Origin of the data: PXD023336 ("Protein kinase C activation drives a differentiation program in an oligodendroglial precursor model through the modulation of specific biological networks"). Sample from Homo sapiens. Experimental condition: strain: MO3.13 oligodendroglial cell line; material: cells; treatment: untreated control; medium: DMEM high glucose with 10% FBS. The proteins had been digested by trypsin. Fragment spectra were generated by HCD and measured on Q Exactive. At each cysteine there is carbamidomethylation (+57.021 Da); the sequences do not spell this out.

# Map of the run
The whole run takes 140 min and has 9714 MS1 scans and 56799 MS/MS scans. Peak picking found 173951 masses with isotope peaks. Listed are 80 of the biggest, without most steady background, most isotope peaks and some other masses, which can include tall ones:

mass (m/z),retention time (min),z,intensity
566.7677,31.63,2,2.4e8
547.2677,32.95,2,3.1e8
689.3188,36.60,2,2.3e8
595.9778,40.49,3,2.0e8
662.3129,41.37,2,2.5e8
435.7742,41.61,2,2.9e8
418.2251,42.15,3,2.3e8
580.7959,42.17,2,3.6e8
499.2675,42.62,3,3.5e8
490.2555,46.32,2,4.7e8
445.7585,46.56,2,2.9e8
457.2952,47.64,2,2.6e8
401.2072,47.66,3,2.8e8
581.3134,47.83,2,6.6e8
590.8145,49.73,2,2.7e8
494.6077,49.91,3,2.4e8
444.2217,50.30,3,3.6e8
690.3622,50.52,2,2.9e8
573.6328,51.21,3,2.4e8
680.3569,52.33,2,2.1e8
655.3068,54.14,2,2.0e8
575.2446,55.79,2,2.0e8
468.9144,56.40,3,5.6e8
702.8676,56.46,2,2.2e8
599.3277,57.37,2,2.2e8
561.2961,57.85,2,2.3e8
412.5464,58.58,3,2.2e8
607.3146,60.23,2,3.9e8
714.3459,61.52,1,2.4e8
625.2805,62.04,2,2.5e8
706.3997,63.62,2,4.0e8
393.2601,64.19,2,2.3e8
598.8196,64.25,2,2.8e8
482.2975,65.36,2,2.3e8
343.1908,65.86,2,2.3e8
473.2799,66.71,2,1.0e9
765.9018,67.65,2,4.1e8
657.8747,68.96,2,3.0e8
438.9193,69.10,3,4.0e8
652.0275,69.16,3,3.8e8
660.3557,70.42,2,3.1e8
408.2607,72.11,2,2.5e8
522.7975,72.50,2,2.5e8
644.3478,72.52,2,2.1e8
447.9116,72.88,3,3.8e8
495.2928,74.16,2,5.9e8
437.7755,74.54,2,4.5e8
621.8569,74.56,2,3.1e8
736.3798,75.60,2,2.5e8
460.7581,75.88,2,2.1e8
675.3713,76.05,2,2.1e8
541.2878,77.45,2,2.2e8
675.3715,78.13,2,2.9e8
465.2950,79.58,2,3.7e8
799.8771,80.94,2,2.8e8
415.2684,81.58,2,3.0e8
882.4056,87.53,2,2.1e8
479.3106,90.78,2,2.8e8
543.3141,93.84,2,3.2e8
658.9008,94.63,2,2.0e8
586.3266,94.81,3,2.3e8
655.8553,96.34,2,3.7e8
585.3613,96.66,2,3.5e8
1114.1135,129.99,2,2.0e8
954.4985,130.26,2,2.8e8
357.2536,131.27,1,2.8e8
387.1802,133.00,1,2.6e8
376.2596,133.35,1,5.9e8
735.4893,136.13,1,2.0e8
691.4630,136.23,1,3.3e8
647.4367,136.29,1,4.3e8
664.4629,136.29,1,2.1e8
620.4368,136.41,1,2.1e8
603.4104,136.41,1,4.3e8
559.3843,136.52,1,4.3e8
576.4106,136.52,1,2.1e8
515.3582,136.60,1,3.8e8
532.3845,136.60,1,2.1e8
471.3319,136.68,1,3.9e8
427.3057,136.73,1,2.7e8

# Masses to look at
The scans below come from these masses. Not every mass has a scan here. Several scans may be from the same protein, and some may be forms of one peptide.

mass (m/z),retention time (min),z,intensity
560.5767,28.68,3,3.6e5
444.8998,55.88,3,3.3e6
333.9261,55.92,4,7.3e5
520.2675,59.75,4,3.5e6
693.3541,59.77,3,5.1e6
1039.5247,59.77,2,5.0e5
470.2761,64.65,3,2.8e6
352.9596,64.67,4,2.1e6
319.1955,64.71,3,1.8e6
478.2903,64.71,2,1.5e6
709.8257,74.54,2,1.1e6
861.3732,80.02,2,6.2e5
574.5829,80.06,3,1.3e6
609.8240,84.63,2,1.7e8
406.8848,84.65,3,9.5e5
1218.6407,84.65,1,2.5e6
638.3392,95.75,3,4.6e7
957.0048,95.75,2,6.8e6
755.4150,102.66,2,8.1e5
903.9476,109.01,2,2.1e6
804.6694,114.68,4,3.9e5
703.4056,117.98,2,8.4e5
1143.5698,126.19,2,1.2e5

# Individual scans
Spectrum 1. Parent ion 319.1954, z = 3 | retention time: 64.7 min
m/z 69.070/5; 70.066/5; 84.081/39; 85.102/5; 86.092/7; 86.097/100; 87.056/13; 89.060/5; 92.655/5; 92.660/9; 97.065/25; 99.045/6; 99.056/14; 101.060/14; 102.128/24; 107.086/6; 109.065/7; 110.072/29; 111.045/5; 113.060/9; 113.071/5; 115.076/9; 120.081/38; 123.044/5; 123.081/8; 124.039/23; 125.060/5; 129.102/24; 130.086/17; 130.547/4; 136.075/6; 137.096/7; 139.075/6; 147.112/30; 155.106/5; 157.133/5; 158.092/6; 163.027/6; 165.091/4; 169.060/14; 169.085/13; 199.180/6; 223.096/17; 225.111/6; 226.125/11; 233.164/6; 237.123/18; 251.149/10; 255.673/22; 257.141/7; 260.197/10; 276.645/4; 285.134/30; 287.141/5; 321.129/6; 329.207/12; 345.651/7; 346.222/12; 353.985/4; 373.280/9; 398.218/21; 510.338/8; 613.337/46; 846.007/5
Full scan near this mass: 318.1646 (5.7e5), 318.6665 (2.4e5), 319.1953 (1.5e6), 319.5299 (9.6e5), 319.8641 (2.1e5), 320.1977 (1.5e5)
Peptide: NAIFHLLK, probability 99%
Source protein: Condensin-2 complex subunit D3 (NCAPD3, P42695)
Fragment annotation:
m/z 69.070/5 ?; 70.066/5 ?; 84.081/39 immonium K-NH3; 85.102/5 ?; 86.092/7 ?; 86.097/100 immonium L/I; 87.056/13 a1; 89.060/5 ?; 92.655/5 ?; 92.660/9 ?; 97.065/25 ?; 99.045/6 ?; 99.056/14 ?; 101.060/14 ?; 102.128/24 ?; 107.086/6 ?; 109.065/7 ?; 110.072/29 immonium H; 111.045/5 ?; 113.060/9 ?; 113.071/5 ?; 115.076/9 ?; 120.081/38 immonium F; 123.044/5 ?; 123.081/8 ?; 124.039/23 ?; 125.060/5 ?; 129.102/24 y1-H2O; 130.086/17 y1-NH3; 130.547/4 ?; 136.075/6 ?; 137.096/7 ?; 139.075/6 ?; 147.112/30 y1; 155.106/5 ?; 157.133/5 ?; 158.092/6 a2; 163.027/6 ?; 165.091/4 ?; 169.060/14 b2-NH3; 169.085/13 ?; 199.180/6 ?; 223.096/17 ?; 225.111/6 ?; 226.125/11 ?; 233.164/6 ?; 237.123/18 ?; 251.149/10 ?; 255.673/22 y4(2+); 257.141/7 ?; 260.197/10 y2; 276.645/4 ?; 285.134/30 ?; 287.141/5 ?; 321.129/6 ?; 329.207/12 y5(2+); 345.651/7 ?; 346.222/12 ?; 353.985/4 ?; 373.280/9 y3; 398.218/21 int(IFH); 510.338/8 y4; 613.337/46 ?; 846.007/5 ?

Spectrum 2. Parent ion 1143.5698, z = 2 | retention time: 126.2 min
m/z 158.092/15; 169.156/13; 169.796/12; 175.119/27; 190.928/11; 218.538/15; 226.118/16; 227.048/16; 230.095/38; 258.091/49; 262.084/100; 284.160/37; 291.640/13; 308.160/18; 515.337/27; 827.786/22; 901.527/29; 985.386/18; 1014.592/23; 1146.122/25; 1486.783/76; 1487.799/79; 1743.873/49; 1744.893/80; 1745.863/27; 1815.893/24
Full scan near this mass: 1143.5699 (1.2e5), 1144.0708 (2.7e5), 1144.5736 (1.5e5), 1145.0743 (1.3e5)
Peptide: TCLPAPCPSSSNISLWNILR, probability 90%
Source protein: Oxysterol-binding protein-related protein 3 (OSBPL3, Q9H4L5)
Fragment annotation:
m/z 158.092/15 y1-NH3; 169.156/13 ?; 169.796/12 ?; 175.119/27 y1; 190.928/11 ?; 218.538/15 ?; 226.118/16 ?; 227.048/16 ?; 230.095/38 int(PC-CO); 258.091/49 int(PC); 262.084/100 b2; 284.160/37 ?; 291.640/13 ?; 308.160/18 ?; 515.337/27 y4; 827.786/22 ?; 901.527/29 y7; 985.386/18 ?; 1014.592/23 y8; 1146.122/25 ?; 1486.783/76 y13; 1487.799/79 y13+i; 1743.873/49 y15; 1744.893/80 ?; 1745.863/27 ?; 1815.893/24 ?

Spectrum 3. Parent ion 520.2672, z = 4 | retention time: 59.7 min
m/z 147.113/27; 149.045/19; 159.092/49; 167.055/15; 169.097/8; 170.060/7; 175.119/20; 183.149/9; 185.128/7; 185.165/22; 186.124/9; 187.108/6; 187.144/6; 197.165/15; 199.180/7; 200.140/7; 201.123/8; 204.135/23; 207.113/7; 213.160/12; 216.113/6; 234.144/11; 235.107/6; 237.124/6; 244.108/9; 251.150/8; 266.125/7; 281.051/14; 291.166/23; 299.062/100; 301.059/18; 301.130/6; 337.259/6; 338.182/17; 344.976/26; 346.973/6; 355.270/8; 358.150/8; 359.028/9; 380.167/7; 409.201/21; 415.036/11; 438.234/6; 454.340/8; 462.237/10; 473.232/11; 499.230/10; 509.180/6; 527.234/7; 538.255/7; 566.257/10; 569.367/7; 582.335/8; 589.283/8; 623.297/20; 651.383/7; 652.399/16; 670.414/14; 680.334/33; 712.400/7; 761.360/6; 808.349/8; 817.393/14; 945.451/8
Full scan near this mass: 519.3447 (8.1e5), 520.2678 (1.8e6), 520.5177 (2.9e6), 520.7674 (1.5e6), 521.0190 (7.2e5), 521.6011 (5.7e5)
Peptide: KIIVDTYGGWGAHGGGAFSGK, probability 99%
Source protein: S-adenosylmethionine synthase isoform type-2 (MAT2A, P31153) (or a close relative)
Fragment annotation:
m/z 147.113/27 y1; 149.045/19 ?; 159.092/49 immonium W; 167.055/15 ?; 169.097/8 ?; 170.060/7 ?; 175.119/20 ?; 183.149/9 ?; 185.128/7 ?; 185.165/22 ?; 186.124/9 y2-H2O; 187.108/6 y2-NH3; 187.144/6 ?; 197.165/15 ?; 199.180/7 ?; 200.140/7 ?; 201.123/8 ?; 204.135/23 y2; 207.113/7 ?; 213.160/12 ?; 216.113/6 ?; 234.144/11 ?; 235.107/6 ?; 237.124/6 ?; 244.108/9 ?; 251.150/8 ?; 266.125/7 int(GAH); 281.051/14 ?; 291.166/23 y3; 299.062/100 ?; 301.059/18 ?; 301.130/6 int(GGW); 337.259/6 b3-H2O; 338.182/17 ?; 344.976/26 ?; 346.973/6 ?; 355.270/8 b3; 358.150/8 int(GGWG); 359.028/9 ?; 380.167/7 ?; 409.201/21 y9(2+); 415.036/11 ?; 438.234/6 y4; 454.340/8 b4; 462.237/10 ?; 473.232/11 y11(2+); 499.230/10 ?; 509.180/6 ?; 527.234/7 ?; 538.255/7 ?; 566.257/10 ?; 569.367/7 b5; 582.335/8 ?; 589.283/8 ?; 623.297/20 y14(2+); 651.383/7 ?; 652.399/16 b6-H2O; 670.414/14 b6; 680.334/33 y8; 712.400/7 ?; 761.360/6 ?; 808.349/8 ?; 817.393/14 y9; 945.451/8 y11

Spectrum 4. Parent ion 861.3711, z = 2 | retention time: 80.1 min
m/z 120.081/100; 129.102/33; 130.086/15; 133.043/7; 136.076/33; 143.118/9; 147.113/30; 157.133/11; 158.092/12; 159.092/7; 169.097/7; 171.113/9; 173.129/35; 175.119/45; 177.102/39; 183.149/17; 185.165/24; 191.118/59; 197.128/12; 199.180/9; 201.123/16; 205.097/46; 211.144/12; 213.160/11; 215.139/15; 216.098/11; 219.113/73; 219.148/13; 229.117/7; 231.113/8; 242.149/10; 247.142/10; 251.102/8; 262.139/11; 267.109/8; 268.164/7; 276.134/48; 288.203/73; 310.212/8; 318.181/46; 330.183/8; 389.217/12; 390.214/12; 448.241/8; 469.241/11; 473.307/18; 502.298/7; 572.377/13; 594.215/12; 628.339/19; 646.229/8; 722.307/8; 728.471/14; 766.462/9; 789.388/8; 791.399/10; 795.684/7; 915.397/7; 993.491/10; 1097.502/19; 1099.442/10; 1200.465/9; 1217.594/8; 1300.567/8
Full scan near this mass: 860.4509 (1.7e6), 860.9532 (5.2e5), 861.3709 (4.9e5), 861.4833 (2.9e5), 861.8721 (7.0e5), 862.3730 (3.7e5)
Peptide: GFAFVTFDDHDSVDK with a sodium ion in place of a proton (+21.982 Da); the site is not settled, probability 90%
Source protein: Heterogeneous nuclear ribonucleoprotein A1 (HNRNPA1, P09651) (or a close relative)
Fragment annotation:
m/z 120.081/100 immonium F; 129.102/33 y1-H2O; 130.086/15 y1-NH3; 133.043/7 ?; 136.076/33 ?; 143.118/9 ?; 147.113/30 y1; 157.133/11 ?; 158.092/12 ?; 159.092/7 ?; 169.097/7 ?; 171.113/9 ?; 173.129/35 ?; 175.119/45 ?; 177.102/39 a2; 183.149/17 ?; 185.165/24 ?; 191.118/59 ?; 197.128/12 ?; 199.180/9 ?; 201.123/16 ?; 205.097/46 b2; 211.144/12 ?; 213.160/11 ?; 215.139/15 ?; 216.098/11 ?; 219.113/73 ?; 219.148/13 ?; 229.117/7 ?; 231.113/8 ?; 242.149/10 ?; 247.142/10 ?; 251.102/8 ?; 262.139/11 y2; 267.109/8 ?; 268.164/7 ?; 276.134/48 b3; 288.203/73 ?; 310.212/8 ?; 318.181/46 int(AFV); 330.183/8 ?; 389.217/12 ?; 390.214/12 ?; 448.241/8 y4; 469.241/11 ?; 473.307/18 ?; 502.298/7 ?; 572.377/13 ?; 594.215/12 ?; 628.339/19 ?; 646.229/8 ?; 722.307/8 y6; 728.471/14 ?; 766.462/9 ?; 789.388/8 ?; 791.399/10 ?; 795.684/7 ?; 915.397/7 ?; 993.491/10 ?; 1097.502/19 ?; 1099.442/10 y9; 1200.465/9 y10; 1217.594/8 ?; 1300.567/8 ?

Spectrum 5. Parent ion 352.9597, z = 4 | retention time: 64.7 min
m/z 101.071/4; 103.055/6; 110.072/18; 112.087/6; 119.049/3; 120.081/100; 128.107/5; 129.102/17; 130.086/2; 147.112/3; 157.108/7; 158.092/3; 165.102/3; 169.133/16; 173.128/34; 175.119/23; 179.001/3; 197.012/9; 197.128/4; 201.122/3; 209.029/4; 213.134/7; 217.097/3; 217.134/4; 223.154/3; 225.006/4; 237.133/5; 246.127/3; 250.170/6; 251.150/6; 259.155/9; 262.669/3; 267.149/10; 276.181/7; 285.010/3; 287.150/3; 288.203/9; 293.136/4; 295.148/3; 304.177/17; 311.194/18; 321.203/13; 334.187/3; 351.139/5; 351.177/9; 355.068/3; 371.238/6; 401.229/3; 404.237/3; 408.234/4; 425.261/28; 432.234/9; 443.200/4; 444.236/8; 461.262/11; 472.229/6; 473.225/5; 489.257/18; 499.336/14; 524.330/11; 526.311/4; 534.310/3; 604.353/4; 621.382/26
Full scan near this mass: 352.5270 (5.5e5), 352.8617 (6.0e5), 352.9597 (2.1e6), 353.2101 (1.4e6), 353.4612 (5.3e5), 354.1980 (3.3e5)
Peptide: RFQGVSLPVHLR, probability 99%
Source protein: Large ribosomal subunit protein mL39 (MRPL39, Q9NYK5)
Fragment annotation:
m/z 101.071/4 immonium Q; 103.055/6 ?; 110.072/18 immonium H; 112.087/6 immonium R-NH3; 119.049/3 ?; 120.081/100 immonium F; 128.107/5 ?; 129.102/17 ?; 130.086/2 ?; 147.112/3 ?; 157.108/7 y1-H2O; 158.092/3 y1-NH3; 165.102/3 ?; 169.133/16 int(PV-CO); 173.128/34 int(SL-CO); 175.119/23 y1; 179.001/3 ?; 197.012/9 ?; 197.128/4 int(PV); 201.122/3 int(SL); 209.029/4 ?; 213.134/7 y3(2+); 217.097/3 ?; 217.134/4 ?; 223.154/3 int(HL-CO); 225.006/4 ?; 237.133/5 int(VH); 246.127/3 ?; 250.170/6 ?; 251.150/6 int(HL); 259.155/9 ?; 262.669/3 y4(2+); 267.149/10 ?; 276.181/7 a2; 285.010/3 ?; 287.150/3 b2-NH3; 288.203/9 y2; 293.136/4 ?; 295.148/3 ?; 304.177/17 b2; 311.194/18 y5(2+); 321.203/13 ?; 334.187/3 int(PVH); 351.139/5 ?; 351.177/9 ?; 355.068/3 ?; 371.238/6 ?; 401.229/3 ?; 404.237/3 a3; 408.234/4 y3-NH3; 425.261/28 y3; 432.234/9 b3; 443.200/4 ?; 444.236/8 ?; 461.262/11 a4; 472.229/6 b4-NH3; 473.225/5 ?; 489.257/18 b4; 499.336/14 ?; 524.330/11 y4; 526.311/4 ?; 534.310/3 ?; 604.353/4 y5-NH3; 621.382/26 y5

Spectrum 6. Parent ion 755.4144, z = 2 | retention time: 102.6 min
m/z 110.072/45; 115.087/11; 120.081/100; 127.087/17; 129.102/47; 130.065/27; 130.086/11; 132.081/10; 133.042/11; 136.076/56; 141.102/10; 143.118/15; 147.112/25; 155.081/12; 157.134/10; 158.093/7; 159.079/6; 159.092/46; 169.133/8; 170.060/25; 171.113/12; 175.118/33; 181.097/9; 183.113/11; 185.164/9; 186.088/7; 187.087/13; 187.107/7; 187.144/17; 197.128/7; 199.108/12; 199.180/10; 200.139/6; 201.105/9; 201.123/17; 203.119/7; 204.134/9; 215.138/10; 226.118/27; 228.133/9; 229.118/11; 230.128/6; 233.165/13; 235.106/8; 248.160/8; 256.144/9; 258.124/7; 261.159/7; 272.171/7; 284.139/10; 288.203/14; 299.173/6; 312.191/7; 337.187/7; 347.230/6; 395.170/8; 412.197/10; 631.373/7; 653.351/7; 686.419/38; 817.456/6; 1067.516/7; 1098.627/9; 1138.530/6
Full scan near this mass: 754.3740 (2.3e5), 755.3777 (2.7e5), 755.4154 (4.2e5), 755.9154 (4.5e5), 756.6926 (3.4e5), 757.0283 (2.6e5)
Peptide: WPQPWALGQVVTK, probability 99%
Source protein: Leucine-rich repeat and WD repeat-containing protein 1 (LRWD1, Q9UFC0)
Fragment annotation:
m/z 110.072/45 ?; 115.087/11 ?; 120.081/100 ?; 127.087/17 ?; 129.102/47 y1-H2O; 130.065/27 ?; 130.086/11 y1-NH3; 132.081/10 ?; 133.042/11 ?; 136.076/56 ?; 141.102/10 ?; 143.118/15 ?; 147.112/25 y1; 155.081/12 ?; 157.134/10 ?; 158.093/7 ?; 159.079/6 ?; 159.092/46 immonium W; 169.133/8 ?; 170.060/25 ?; 171.113/12 ?; 175.118/33 ?; 181.097/9 ?; 183.113/11 ?; 185.164/9 ?; 186.088/7 ?; 187.087/13 ?; 187.107/7 ?; 187.144/17 ?; 197.128/7 ?; 199.108/12 ?; 199.180/10 ?; 200.139/6 ?; 201.105/9 ?; 201.123/17 ?; 203.119/7 ?; 204.134/9 ?; 215.138/10 ?; 226.118/27 ?; 228.133/9 ?; 229.118/11 ?; 230.128/6 ?; 233.165/13 ?; 235.106/8 ?; 248.160/8 y2; 256.144/9 a2; 258.124/7 ?; 261.159/7 ?; 272.171/7 ?; 284.139/10 b2; 288.203/14 ?; 299.173/6 ?; 312.191/7 ?; 337.187/7 ?; 347.230/6 y3; 395.170/8 b3-NH3; 412.197/10 b3; 631.373/7 y6; 653.351/7 ?; 686.419/38 ?; 817.456/6 ?; 1067.516/7 ?; 1098.627/9 y10; 1138.530/6 ?

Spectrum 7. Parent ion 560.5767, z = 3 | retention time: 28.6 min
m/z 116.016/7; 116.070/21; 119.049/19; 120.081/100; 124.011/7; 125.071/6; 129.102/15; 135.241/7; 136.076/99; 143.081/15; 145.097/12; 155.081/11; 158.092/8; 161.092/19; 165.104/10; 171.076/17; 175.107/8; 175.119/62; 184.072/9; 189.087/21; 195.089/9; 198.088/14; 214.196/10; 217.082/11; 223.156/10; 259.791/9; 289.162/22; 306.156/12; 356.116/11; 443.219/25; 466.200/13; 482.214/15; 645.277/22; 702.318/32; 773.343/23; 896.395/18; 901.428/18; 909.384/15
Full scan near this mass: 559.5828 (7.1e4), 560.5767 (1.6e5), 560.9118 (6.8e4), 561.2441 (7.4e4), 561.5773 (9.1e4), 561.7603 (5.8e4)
Peptide: TSEMNTDKQYFCR, probability 99%
Source protein: 60S ribosomal export protein NMD3 (NMD3, Q96D46)
Fragment annotation:
m/z 116.016/7 ?; 116.070/21 ?; 119.049/19 ?; 120.081/100 immonium F; 124.011/7 ?; 125.071/6 ?; 129.102/15 ?; 135.241/7 ?; 136.076/99 immonium Y; 143.081/15 ?; 145.097/12 ?; 155.081/11 ?; 158.092/8 y1-NH3; 161.092/19 a2; 165.104/10 ?; 171.076/17 b2-H2O; 175.107/8 ?; 175.119/62 y1; 184.072/9 ?; 189.087/21 b2; 195.089/9 ?; 198.088/14 ?; 214.196/10 ?; 217.082/11 int(SE); 223.156/10 ?; 259.791/9 ?; 289.162/22 ?; 306.156/12 ?; 356.116/11 ?; 443.219/25 ?; 466.200/13 ?; 482.214/15 y3; 645.277/22 y4; 702.318/32 ?; 773.343/23 y5; 896.395/18 ?; 901.428/18 y6; 909.384/15 ?

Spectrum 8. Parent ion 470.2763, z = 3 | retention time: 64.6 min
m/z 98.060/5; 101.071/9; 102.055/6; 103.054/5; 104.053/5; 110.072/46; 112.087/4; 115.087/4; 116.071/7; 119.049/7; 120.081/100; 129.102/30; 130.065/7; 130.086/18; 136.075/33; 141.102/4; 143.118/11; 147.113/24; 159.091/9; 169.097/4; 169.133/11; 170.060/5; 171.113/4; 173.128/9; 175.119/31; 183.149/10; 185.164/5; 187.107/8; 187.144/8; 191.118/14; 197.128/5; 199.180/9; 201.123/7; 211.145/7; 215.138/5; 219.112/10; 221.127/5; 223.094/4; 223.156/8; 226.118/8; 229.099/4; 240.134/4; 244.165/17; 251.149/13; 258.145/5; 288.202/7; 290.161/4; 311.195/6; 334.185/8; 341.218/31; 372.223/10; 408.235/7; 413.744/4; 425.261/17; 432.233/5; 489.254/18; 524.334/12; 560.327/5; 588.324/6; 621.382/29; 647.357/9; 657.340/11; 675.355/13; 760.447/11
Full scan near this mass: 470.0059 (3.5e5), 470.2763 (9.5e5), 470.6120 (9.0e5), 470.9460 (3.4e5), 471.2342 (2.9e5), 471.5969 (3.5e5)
The same neutral mass as scan 5, in a different charge state and at about the same time. The peaks in common include scan 5's b3, b4, y1, y2, y3, y4, y5 and y5(2+).
Peptide: RFQGVSLPVHLR, probability 99%
Source protein: Large ribosomal subunit protein mL39 (MRPL39, Q9NYK5)
Fragment annotation:
m/z 98.060/5 ?; 101.071/9 immonium Q; 102.055/6 ?; 103.054/5 ?; 104.053/5 ?; 110.072/46 immonium H; 112.087/4 immonium R-NH3; 115.087/4 ?; 116.071/7 ?; 119.049/7 ?; 120.081/100 immonium F; 129.102/30 ?; 130.065/7 ?; 130.086/18 ?; 136.075/33 ?; 141.102/4 ?; 143.118/11 ?; 147.113/24 ?; 159.091/9 ?; 169.097/4 int(VS-H2O); 169.133/11 int(PV-CO); 170.060/5 ?; 171.113/4 ?; 173.128/9 int(SL-CO); 175.119/31 y1; 183.149/10 int(LP-CO); 185.164/5 ?; 187.107/8 int(VS); 187.144/8 ?; 191.118/14 ?; 197.128/5 int(PV); 199.180/9 ?; 201.123/7 int(SL); 211.145/7 int(LP); 215.138/5 ?; 219.112/10 ?; 221.127/5 ?; 223.094/4 ?; 223.156/8 int(HL-CO); 226.118/8 ?; 229.099/4 ?; 240.134/4 ?; 244.165/17 ?; 251.149/13 int(HL); 258.145/5 ?; 288.202/7 y2; 290.161/4 ?; 311.195/6 y5(2+); 334.185/8 int(PVH); 341.218/31 ?; 372.223/10 ?; 408.235/7 y3-NH3; 413.744/4 ?; 425.261/17 y3; 432.233/5 b3; 489.254/18 b4; 524.334/12 y4; 560.327/5 a5; 588.324/6 b5; 621.382/29 y5; 647.357/9 a6; 657.340/11 b6-H2O; 675.355/13 b6; 760.447/11 ?

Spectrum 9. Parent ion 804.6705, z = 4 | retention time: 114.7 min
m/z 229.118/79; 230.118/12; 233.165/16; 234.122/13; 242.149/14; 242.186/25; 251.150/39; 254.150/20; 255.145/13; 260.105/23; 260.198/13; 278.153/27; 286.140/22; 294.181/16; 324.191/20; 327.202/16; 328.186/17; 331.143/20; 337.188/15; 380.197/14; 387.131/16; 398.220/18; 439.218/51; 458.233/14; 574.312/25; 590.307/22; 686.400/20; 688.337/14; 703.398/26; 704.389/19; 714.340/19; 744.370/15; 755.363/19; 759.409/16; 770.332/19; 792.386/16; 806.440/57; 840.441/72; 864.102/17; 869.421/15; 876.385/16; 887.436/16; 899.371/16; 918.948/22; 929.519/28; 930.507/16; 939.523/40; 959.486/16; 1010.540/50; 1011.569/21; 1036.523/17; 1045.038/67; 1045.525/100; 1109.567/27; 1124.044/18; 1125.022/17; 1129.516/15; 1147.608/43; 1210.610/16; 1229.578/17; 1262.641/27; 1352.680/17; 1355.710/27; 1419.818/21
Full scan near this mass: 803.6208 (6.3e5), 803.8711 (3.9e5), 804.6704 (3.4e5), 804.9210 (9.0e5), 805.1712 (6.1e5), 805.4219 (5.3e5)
Peptide: EVLDVAAGMIKPGVTTEEIDHAVHLACIAR, probability 90%
Source protein: Methionine aminopeptidase 1 (METAP1, P53582)
Fragment annotation:
m/z 229.118/79 b2; 230.118/12 ?; 233.165/16 ?; 234.122/13 ?; 242.149/14 int(VAA); 242.186/25 ?; 251.150/39 ?; 254.150/20 int(PGV); 255.145/13 ?; 260.105/23 int(AGM); 260.198/13 ?; 278.153/27 ?; 286.140/22 int(DVA); 294.181/16 ?; 324.191/20 b3-H2O; 327.202/16 ?; 328.186/17 int(VLD); 331.143/20 int(AAGM); 337.188/15 ?; 380.197/14 ?; 387.131/16 ?; 398.220/18 ?; 439.218/51 b4-H2O; 458.233/14 ?; 574.312/25 y10(2+); 590.307/22 y5; 686.400/20 ?; 688.337/14 ?; 703.398/26 y6; 704.389/19 ?; 714.340/19 ?; 744.370/15 y13-NH3(2+); 755.363/19 ?; 759.409/16 ?; 770.332/19 ?; 792.386/16 ?; 806.440/57 ?; 840.441/72 y7; 864.102/17 ?; 869.421/15 ?; 876.385/16 ?; 887.436/16 ?; 899.371/16 ?; 918.948/22 ?; 929.519/28 ?; 930.507/16 ?; 939.523/40 y8; 959.486/16 y17-NH3(2+); 1010.540/50 y9; 1011.569/21 ?; 1036.523/17 y19-NH3(2+); 1045.038/67 y19(2+); 1045.525/100 ?; 1109.567/27 ?; 1124.044/18 ?; 1125.022/17 ?; 1129.516/15 ?; 1147.608/43 y10; 1210.610/16 ?; 1229.578/17 ?; 1262.641/27 y11; 1352.680/17 ?; 1355.710/27 ?; 1419.818/21 ?

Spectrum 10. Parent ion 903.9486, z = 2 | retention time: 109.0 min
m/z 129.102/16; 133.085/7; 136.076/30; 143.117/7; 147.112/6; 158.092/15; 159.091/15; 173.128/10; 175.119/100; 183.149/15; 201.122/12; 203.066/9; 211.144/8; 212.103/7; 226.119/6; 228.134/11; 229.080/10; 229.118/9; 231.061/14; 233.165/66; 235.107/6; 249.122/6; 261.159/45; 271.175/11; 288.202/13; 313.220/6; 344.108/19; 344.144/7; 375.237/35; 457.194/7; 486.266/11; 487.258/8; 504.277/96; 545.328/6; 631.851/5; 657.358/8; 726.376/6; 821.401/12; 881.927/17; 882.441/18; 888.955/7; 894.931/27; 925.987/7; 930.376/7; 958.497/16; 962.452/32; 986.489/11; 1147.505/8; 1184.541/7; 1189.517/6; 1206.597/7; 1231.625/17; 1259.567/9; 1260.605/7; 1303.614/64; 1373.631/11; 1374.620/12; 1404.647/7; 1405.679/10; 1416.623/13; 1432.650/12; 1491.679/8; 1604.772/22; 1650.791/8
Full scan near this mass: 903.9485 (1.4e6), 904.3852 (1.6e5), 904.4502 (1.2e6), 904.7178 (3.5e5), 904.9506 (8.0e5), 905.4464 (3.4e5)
Peptide: LFIGGLSFETTDESLR + a sodium ion in place of a proton (+21.982 Da) (site open), probability 40%; something else, probability 60%
Source protein: Heterogeneous nuclear ribonucleoprotein A1 (HNRNPA1, P09651) (or a close relative), if the peptide is right
Fragment annotation:
m/z 129.102/16 ?; 133.085/7 ?; 136.076/30 ?; 143.117/7 ?; 147.112/6 ?; 158.092/15 y1-NH3; 159.091/15 ?; 173.128/10 int(LS-CO); 175.119/100 y1; 183.149/15 ?; 201.122/12 int(LS); 203.066/9 ?; 211.144/8 ?; 212.103/7 ?; 226.119/6 ?; 228.134/11 int(IGG); 229.080/10 ?; 229.118/9 ?; 231.061/14 ?; 233.165/66 a2; 235.107/6 int(SF); 249.122/6 ?; 261.159/45 b2; 271.175/11 y2-NH3; 288.202/13 y2; 313.220/6 ?; 344.108/19 ?; 344.144/7 ?; 375.237/35 y3; 457.194/7 ?; 486.266/11 y4-H2O; 487.258/8 ?; 504.277/96 y4; 545.328/6 ?; 631.851/5 ?; 657.358/8 ?; 726.376/6 ?; 821.401/12 y7; 881.927/17 ?; 882.441/18 ?; 888.955/7 ?; 894.931/27 ?; 925.987/7 ?; 930.376/7 ?; 958.497/16 a9; 962.452/32 ?; 986.489/11 b9; 1147.505/8 ?; 1184.541/7 ?; 1189.517/6 ?; 1206.597/7 ?; 1231.625/17 ?; 1259.567/9 ?; 1260.605/7 ?; 1303.614/64 b12; 1373.631/11 ?; 1374.620/12 ?; 1404.647/7 ?; 1405.679/10 ?; 1416.623/13 y13-NH3; 1432.650/12 b13; 1491.679/8 ?; 1604.772/22 ?; 1650.791/8 ?

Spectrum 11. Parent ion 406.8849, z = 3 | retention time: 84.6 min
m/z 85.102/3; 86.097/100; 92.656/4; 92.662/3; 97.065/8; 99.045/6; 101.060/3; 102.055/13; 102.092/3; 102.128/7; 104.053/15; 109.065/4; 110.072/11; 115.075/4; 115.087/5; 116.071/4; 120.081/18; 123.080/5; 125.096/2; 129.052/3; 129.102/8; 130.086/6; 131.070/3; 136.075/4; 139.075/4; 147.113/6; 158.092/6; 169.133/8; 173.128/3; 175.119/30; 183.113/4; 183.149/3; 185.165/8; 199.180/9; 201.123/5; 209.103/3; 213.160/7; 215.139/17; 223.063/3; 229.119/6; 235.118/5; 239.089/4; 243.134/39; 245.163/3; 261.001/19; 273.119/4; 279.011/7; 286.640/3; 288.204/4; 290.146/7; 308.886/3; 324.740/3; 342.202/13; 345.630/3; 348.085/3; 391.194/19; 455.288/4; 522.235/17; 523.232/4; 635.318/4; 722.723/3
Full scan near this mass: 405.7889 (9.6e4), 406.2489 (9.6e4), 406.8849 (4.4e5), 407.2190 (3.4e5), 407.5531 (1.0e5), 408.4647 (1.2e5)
Peptide: IEVIEIMTDR, probability 99%
Source protein: Heterogeneous nuclear ribonucleoprotein A1 (HNRNPA1, P09651) (or a close relative)
Fragment annotation:
m/z 85.102/3 ?; 86.097/100 immonium L/I; 92.656/4 ?; 92.662/3 ?; 97.065/8 ?; 99.045/6 ?; 101.060/3 ?; 102.055/13 immonium E; 102.092/3 ?; 102.128/7 ?; 104.053/15 immonium M; 109.065/4 ?; 110.072/11 ?; 115.075/4 ?; 115.087/5 ?; 116.071/4 ?; 120.081/18 ?; 123.080/5 ?; 125.096/2 ?; 129.052/3 ?; 129.102/8 ?; 130.086/6 ?; 131.070/3 ?; 136.075/4 ?; 139.075/4 ?; 147.113/6 ?; 158.092/6 y1-NH3; 169.133/8 ?; 173.128/3 ?; 175.119/30 y1; 183.113/4 ?; 183.149/3 ?; 185.165/8 int(VI-CO); 199.180/9 ?; 201.123/5 int(EV-CO); 209.103/3 ?; 213.160/7 int(VI); 215.139/17 a2; 223.063/3 ?; 229.119/6 int(EV); 235.118/5 ?; 239.089/4 ?; 243.134/39 b2; 245.163/3 ?; 261.001/19 ?; 273.119/4 y2-NH3; 279.011/7 ?; 286.640/3 ?; 288.204/4 ?; 290.146/7 y2; 308.886/3 ?; 324.740/3 ?; 342.202/13 b3; 345.630/3 ?; 348.085/3 ?; 391.194/19 y3; 455.288/4 b4; 522.235/17 y4; 523.232/4 ?; 635.318/4 y5; 722.723/3 ?

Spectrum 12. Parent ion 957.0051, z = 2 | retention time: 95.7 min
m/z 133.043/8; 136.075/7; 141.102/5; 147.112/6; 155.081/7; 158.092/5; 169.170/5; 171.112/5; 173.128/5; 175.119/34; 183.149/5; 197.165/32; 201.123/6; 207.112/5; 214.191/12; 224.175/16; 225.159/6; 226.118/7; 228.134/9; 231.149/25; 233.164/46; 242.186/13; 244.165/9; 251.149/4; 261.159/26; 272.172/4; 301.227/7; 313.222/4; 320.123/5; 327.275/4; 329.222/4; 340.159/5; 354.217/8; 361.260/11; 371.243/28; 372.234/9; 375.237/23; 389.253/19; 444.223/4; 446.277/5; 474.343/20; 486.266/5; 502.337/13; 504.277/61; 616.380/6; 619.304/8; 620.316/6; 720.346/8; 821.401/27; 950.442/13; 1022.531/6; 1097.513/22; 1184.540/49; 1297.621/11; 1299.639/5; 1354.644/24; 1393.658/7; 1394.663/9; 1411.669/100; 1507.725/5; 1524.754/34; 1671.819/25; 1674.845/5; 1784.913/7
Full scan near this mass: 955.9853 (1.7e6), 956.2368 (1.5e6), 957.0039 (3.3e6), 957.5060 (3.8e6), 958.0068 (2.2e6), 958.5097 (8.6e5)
Peptide: KLFIGGLSFETTDESLR, probability 99%
Source protein: Heterogeneous nuclear ribonucleoprotein A1 (HNRNPA1, P09651) (or a close relative)
Fragment annotation:
m/z 133.043/8 ?; 136.075/7 ?; 141.102/5 ?; 147.112/6 ?; 155.081/7 ?; 158.092/5 y1-NH3; 169.170/5 ?; 171.112/5 int(IG); 173.128/5 int(LS-CO); 175.119/34 y1; 183.149/5 ?; 197.165/32 ?; 201.123/6 int(LS); 207.112/5 ?; 214.191/12 a2; 224.175/16 b2-H2O; 225.159/6 b2-NH3; 226.118/7 ?; 228.134/9 int(IGG); 231.149/25 ?; 233.164/46 int(LF-CO); 242.186/13 b2; 244.165/9 ?; 251.149/4 ?; 261.159/26 int(LF); 272.172/4 ?; 301.227/7 ?; 313.222/4 ?; 320.123/5 ?; 327.275/4 ?; 329.222/4 ?; 340.159/5 ?; 354.217/8 ?; 361.260/11 a3; 371.243/28 b3-H2O; 372.234/9 ?; 375.237/23 y3; 389.253/19 b3; 444.223/4 ?; 446.277/5 ?; 474.343/20 a4; 486.266/5 y4-H2O; 502.337/13 b4; 504.277/61 y4; 616.380/6 b6; 619.304/8 y5; 620.316/6 ?; 720.346/8 y6; 821.401/27 y7; 950.442/13 y8; 1022.531/6 ?; 1097.513/22 y9; 1184.540/49 y10; 1297.621/11 y11; 1299.639/5 ?; 1354.644/24 y12; 1393.658/7 y13-H2O; 1394.663/9 y13-H2O+i; 1411.669/100 y13; 1507.725/5 y14-NH3; 1524.754/34 y14; 1671.819/25 y15; 1674.845/5 ?; 1784.913/7 y16

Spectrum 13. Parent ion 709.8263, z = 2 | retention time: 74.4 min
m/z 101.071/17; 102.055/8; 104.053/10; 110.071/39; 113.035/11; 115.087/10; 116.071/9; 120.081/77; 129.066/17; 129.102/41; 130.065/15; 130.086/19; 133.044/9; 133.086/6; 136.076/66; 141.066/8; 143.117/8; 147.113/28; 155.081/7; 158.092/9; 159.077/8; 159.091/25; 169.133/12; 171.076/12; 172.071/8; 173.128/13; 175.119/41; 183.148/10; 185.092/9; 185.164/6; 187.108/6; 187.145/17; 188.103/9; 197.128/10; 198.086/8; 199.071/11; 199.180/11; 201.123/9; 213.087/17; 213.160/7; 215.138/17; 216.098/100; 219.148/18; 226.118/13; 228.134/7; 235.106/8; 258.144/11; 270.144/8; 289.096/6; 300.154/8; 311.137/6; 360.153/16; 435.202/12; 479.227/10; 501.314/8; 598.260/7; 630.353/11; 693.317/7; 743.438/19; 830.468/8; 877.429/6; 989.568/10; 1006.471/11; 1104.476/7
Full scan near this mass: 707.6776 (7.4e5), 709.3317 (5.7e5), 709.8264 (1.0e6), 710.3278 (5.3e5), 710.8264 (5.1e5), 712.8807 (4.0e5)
Peptide: TNVPDFFYCQK, probability 99%
Source protein: PHD finger protein 23 (PHF23, Q9BUL5)
Fragment annotation:
m/z 101.071/17 immonium Q; 102.055/8 ?; 104.053/10 ?; 110.071/39 ?; 113.035/11 ?; 115.087/10 ?; 116.071/9 ?; 120.081/77 immonium F; 129.066/17 ?; 129.102/41 y1-H2O; 130.065/15 ?; 130.086/19 y1-NH3; 133.044/9 immonium C(cam); 133.086/6 ?; 136.076/66 immonium Y; 141.066/8 ?; 143.117/8 ?; 147.113/28 y1; 155.081/7 ?; 158.092/9 ?; 159.077/8 ?; 159.091/25 ?; 169.133/12 ?; 171.076/12 ?; 172.071/8 ?; 173.128/13 ?; 175.119/41 ?; 183.148/10 ?; 185.092/9 ?; 185.164/6 ?; 187.108/6 ?; 187.145/17 ?; 188.103/9 a2; 197.128/10 ?; 198.086/8 b2-H2O; 199.071/11 b2-NH3; 199.180/11 ?; 201.123/9 ?; 213.087/17 ?; 213.160/7 ?; 215.138/17 ?; 216.098/100 b2; 219.148/18 ?; 226.118/13 ?; 228.134/7 ?; 235.106/8 ?; 258.144/11 y2-NH3; 270.144/8 ?; 289.096/6 ?; 300.154/8 ?; 311.137/6 ?; 360.153/16 int(PDF); 435.202/12 y3; 479.227/10 ?; 501.314/8 ?; 598.260/7 y4; 630.353/11 ?; 693.317/7 ?; 743.438/19 ?; 830.468/8 ?; 877.429/6 ?; 989.568/10 ?; 1006.471/11 ?; 1104.476/7 y8

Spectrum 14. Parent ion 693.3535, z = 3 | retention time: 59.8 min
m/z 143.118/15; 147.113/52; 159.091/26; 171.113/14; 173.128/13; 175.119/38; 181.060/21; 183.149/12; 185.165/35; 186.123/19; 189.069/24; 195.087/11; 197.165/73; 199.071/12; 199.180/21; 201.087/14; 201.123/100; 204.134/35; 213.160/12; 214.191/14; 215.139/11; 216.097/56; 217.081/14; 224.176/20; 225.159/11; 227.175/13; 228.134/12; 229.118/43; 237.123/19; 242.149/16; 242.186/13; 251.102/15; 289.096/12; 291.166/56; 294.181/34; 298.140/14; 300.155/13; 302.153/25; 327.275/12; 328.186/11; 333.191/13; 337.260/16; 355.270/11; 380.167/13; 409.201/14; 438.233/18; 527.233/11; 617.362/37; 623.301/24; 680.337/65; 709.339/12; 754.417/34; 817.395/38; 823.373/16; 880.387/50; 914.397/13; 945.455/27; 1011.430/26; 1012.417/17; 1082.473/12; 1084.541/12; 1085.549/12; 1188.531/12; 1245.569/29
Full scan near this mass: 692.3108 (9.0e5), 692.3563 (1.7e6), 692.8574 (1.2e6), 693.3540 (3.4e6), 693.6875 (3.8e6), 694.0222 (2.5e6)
Same neutral mass as scan 3, at another charge and at about the same time. Shared peaks include that scan's y1, y2, y3, y4, y8, y9, y9(2+) and y11.
Peptide: KIIVDTYGGWGAHGGGAFSGK, probability 99%
Source protein: S-adenosylmethionine synthase isoform type-2 (MAT2A, P31153) (or a close relative)
Fragment annotation:
m/z 143.118/15 ?; 147.113/52 y1; 159.091/26 immonium W; 171.113/14 ?; 173.128/13 ?; 175.119/38 ?; 181.060/21 ?; 183.149/12 ?; 185.165/35 ?; 186.123/19 y2-H2O; 189.069/24 ?; 195.087/11 ?; 197.165/73 ?; 199.071/12 ?; 199.180/21 ?; 201.087/14 ?; 201.123/100 ?; 204.134/35 y2; 213.160/12 ?; 214.191/14 a2; 215.139/11 ?; 216.097/56 ?; 217.081/14 ?; 224.176/20 b2-H2O; 225.159/11 b2-NH3; 227.175/13 ?; 228.134/12 ?; 229.118/43 ?; 237.123/19 ?; 242.149/16 ?; 242.186/13 b2; 251.102/15 ?; 289.096/12 ?; 291.166/56 y3; 294.181/34 ?; 298.140/14 ?; 300.155/13 ?; 302.153/25 ?; 327.275/12 a3; 328.186/11 int(IVD); 333.191/13 ?; 337.260/16 b3-H2O; 355.270/11 b3; 380.167/13 ?; 409.201/14 y9(2+); 438.233/18 y4; 527.233/11 ?; 617.362/37 ?; 623.301/24 ?; 680.337/65 y8; 709.339/12 ?; 754.417/34 ?; 817.395/38 y9; 823.373/16 ?; 880.387/50 ?; 914.397/13 ?; 945.455/27 y11; 1011.430/26 ?; 1012.417/17 ?; 1082.473/12 ?; 1084.541/12 ?; 1085.549/12 ?; 1188.531/12 ?; 1245.569/29 y14

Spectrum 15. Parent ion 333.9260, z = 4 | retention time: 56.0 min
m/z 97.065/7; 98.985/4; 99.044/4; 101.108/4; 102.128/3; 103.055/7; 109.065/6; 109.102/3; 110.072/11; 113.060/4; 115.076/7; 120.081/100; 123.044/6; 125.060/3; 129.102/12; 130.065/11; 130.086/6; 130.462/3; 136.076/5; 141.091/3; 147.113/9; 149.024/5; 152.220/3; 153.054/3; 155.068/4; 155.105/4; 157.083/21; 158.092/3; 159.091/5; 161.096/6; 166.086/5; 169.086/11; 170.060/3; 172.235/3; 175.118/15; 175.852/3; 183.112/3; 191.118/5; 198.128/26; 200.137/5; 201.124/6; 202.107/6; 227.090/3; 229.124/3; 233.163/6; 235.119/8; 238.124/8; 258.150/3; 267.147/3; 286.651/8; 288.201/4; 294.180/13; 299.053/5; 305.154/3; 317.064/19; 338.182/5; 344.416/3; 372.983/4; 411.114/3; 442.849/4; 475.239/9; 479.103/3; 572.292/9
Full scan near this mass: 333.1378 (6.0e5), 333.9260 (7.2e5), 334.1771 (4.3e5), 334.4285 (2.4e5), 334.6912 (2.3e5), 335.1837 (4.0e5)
Peptide: KDWLFAPHYR, probability 90%
Source protein: 26S proteasome non-ATPase regulatory subunit 6 (PSMD6, Q15008)
Fragment annotation:
m/z 97.065/7 ?; 98.985/4 ?; 99.044/4 ?; 101.108/4 a1; 102.128/3 ?; 103.055/7 ?; 109.065/6 ?; 109.102/3 ?; 110.072/11 immonium H; 113.060/4 ?; 115.076/7 ?; 120.081/100 immonium F; 123.044/6 ?; 125.060/3 ?; 129.102/12 ?; 130.065/11 ?; 130.086/6 ?; 130.462/3 ?; 136.076/5 immonium Y; 141.091/3 ?; 147.113/9 ?; 149.024/5 ?; 152.220/3 ?; 153.054/3 ?; 155.068/4 ?; 155.105/4 ?; 157.083/21 ?; 158.092/3 y1-NH3; 159.091/5 immonium W; 161.096/6 ?; 166.086/5 ?; 169.086/11 ?; 170.060/3 ?; 172.235/3 ?; 175.118/15 y1; 175.852/3 ?; 183.112/3 ?; 191.118/5 ?; 198.128/26 ?; 200.137/5 ?; 201.124/6 ?; 202.107/6 ?; 227.090/3 ?; 229.124/3 ?; 233.163/6 ?; 235.119/8 ?; 238.124/8 y3(2+); 258.150/3 ?; 267.147/3 ?; 286.651/8 y4(2+); 288.201/4 ?; 294.180/13 ?; 299.053/5 ?; 305.154/3 ?; 317.064/19 ?; 338.182/5 y2; 344.416/3 ?; 372.983/4 ?; 411.114/3 ?; 442.849/4 ?; 475.239/9 y3; 479.103/3 ?; 572.292/9 y4

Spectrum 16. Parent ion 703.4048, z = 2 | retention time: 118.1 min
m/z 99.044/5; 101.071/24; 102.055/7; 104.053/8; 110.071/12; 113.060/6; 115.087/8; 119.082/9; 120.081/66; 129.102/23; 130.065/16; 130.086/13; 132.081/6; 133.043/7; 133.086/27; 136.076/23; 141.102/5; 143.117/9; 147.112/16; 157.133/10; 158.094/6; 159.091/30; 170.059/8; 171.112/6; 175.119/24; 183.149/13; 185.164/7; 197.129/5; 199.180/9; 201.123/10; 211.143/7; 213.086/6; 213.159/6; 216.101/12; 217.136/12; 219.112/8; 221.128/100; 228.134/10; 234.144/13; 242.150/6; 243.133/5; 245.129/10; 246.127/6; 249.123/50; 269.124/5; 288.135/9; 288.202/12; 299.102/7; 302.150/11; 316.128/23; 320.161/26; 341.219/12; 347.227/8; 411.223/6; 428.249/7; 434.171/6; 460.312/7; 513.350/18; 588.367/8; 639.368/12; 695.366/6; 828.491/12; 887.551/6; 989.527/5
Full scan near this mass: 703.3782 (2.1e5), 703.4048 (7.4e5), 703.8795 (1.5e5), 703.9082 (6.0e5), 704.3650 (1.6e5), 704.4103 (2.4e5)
Peptide: TFAAQSLVQLLSK, probability 99%
Source protein: Condensin-2 complex subunit D3 (NCAPD3, P42695)
Fragment annotation:
m/z 99.044/5 ?; 101.071/24 immonium Q; 102.055/7 ?; 104.053/8 ?; 110.071/12 ?; 113.060/6 ?; 115.087/8 ?; 119.082/9 ?; 120.081/66 immonium F; 129.102/23 y1-H2O; 130.065/16 ?; 130.086/13 y1-NH3; 132.081/6 ?; 133.043/7 ?; 133.086/27 ?; 136.076/23 ?; 141.102/5 ?; 143.117/9 ?; 147.112/16 y1; 157.133/10 ?; 158.094/6 ?; 159.091/30 ?; 170.059/8 ?; 171.112/6 ?; 175.119/24 ?; 183.149/13 ?; 185.164/7 ?; 197.129/5 ?; 199.180/9 ?; 201.123/10 ?; 211.143/7 ?; 213.086/6 ?; 213.159/6 ?; 216.101/12 ?; 217.136/12 ?; 219.112/8 ?; 221.128/100 a2; 228.134/10 ?; 234.144/13 y2; 242.150/6 ?; 243.133/5 ?; 245.129/10 ?; 246.127/6 ?; 249.123/50 b2; 269.124/5 ?; 288.135/9 ?; 288.202/12 ?; 299.102/7 ?; 302.150/11 b3-H2O; 316.128/23 ?; 320.161/26 b3; 341.219/12 int(LVQ); 347.227/8 y3; 411.223/6 ?; 428.249/7 int(QSLV); 434.171/6 ?; 460.312/7 y4; 513.350/18 ?; 588.367/8 y5; 639.368/12 ?; 695.366/6 ?; 828.491/12 ?; 887.551/6 y8; 989.527/5 ?

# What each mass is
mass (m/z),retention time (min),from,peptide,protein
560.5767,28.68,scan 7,TSEMNTDKQYFCR,NMD3
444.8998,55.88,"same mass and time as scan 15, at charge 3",KDWLFAPHYR,PSMD6
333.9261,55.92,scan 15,KDWLFAPHYR,PSMD6
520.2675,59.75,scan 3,KIIVDTYGGWGAHGGGAFSGK,MAT2A (or a close relative)
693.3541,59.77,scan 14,KIIVDTYGGWGAHGGGAFSGK,MAT2A (or a close relative)
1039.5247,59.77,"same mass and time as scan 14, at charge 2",KIIVDTYGGWGAHGGGAFSGK,MAT2A (or a close relative)
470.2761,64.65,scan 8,RFQGVSLPVHLR,MRPL39
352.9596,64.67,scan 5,RFQGVSLPVHLR,MRPL39
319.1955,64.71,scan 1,NAIFHLLK,NCAPD3
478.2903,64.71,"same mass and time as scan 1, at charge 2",NAIFHLLK,NCAPD3
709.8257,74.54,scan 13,TNVPDFFYCQK,PHF23
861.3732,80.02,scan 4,GFAFVTFDDHDSVDK with a sodium ion in place of a proton (+21.982 Da) (unlocalised),HNRNPA1 (or a close relative)
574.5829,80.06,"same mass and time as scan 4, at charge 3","GFAFVTFDDHDSVDK, carrying a sodium ion in place of a proton (+21.982 Da) at an undetermined site",HNRNPA1 (or a close relative)
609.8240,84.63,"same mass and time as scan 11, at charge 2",IEVIEIMTDR,HNRNPA1 (or a close relative)
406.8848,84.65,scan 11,IEVIEIMTDR,HNRNPA1 (or a close relative)
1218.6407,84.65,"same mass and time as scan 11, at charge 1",IEVIEIMTDR,HNRNPA1 (or a close relative)
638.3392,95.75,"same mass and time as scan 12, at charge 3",KLFIGGLSFETTDESLR,HNRNPA1 (or a close relative)
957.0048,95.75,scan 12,KLFIGGLSFETTDESLR,HNRNPA1 (or a close relative)
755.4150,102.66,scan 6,WPQPWALGQVVTK,LRWD1
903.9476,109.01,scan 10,"LFIGGLSFETTDESLR and a sodium ion in place of a proton (+21.982 Da), position not fixed by the fragments (only a guess)","HNRNPA1 (or a close relative), if the peptide is right"
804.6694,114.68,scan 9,EVLDVAAGMIKPGVTTEEIDHAVHLACIAR,METAP1
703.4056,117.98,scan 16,TFAAQSLVQLLSK,NCAPD3
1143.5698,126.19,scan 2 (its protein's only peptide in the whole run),TCLPAPCPSSSNISLWNILR,OSBPL3 (rests on one peptide)

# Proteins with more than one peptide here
- Scans 1 and 16: 2 peptides of Condensin-2 complex subunit D3 (NCAPD3, P42695). These scans cover residues 214-221 and 372-384 of its 1498 residues.
- Scans 4, 11 and 12: 3 peptides of Heterogeneous nuclear ribonucleoprotein A1 (HNRNPA1, P09651). These scans cover residues 15-31, 131-140 and 147-161 of its 372 residues. Each could also come from a close relative. Scan 10 may belong here too.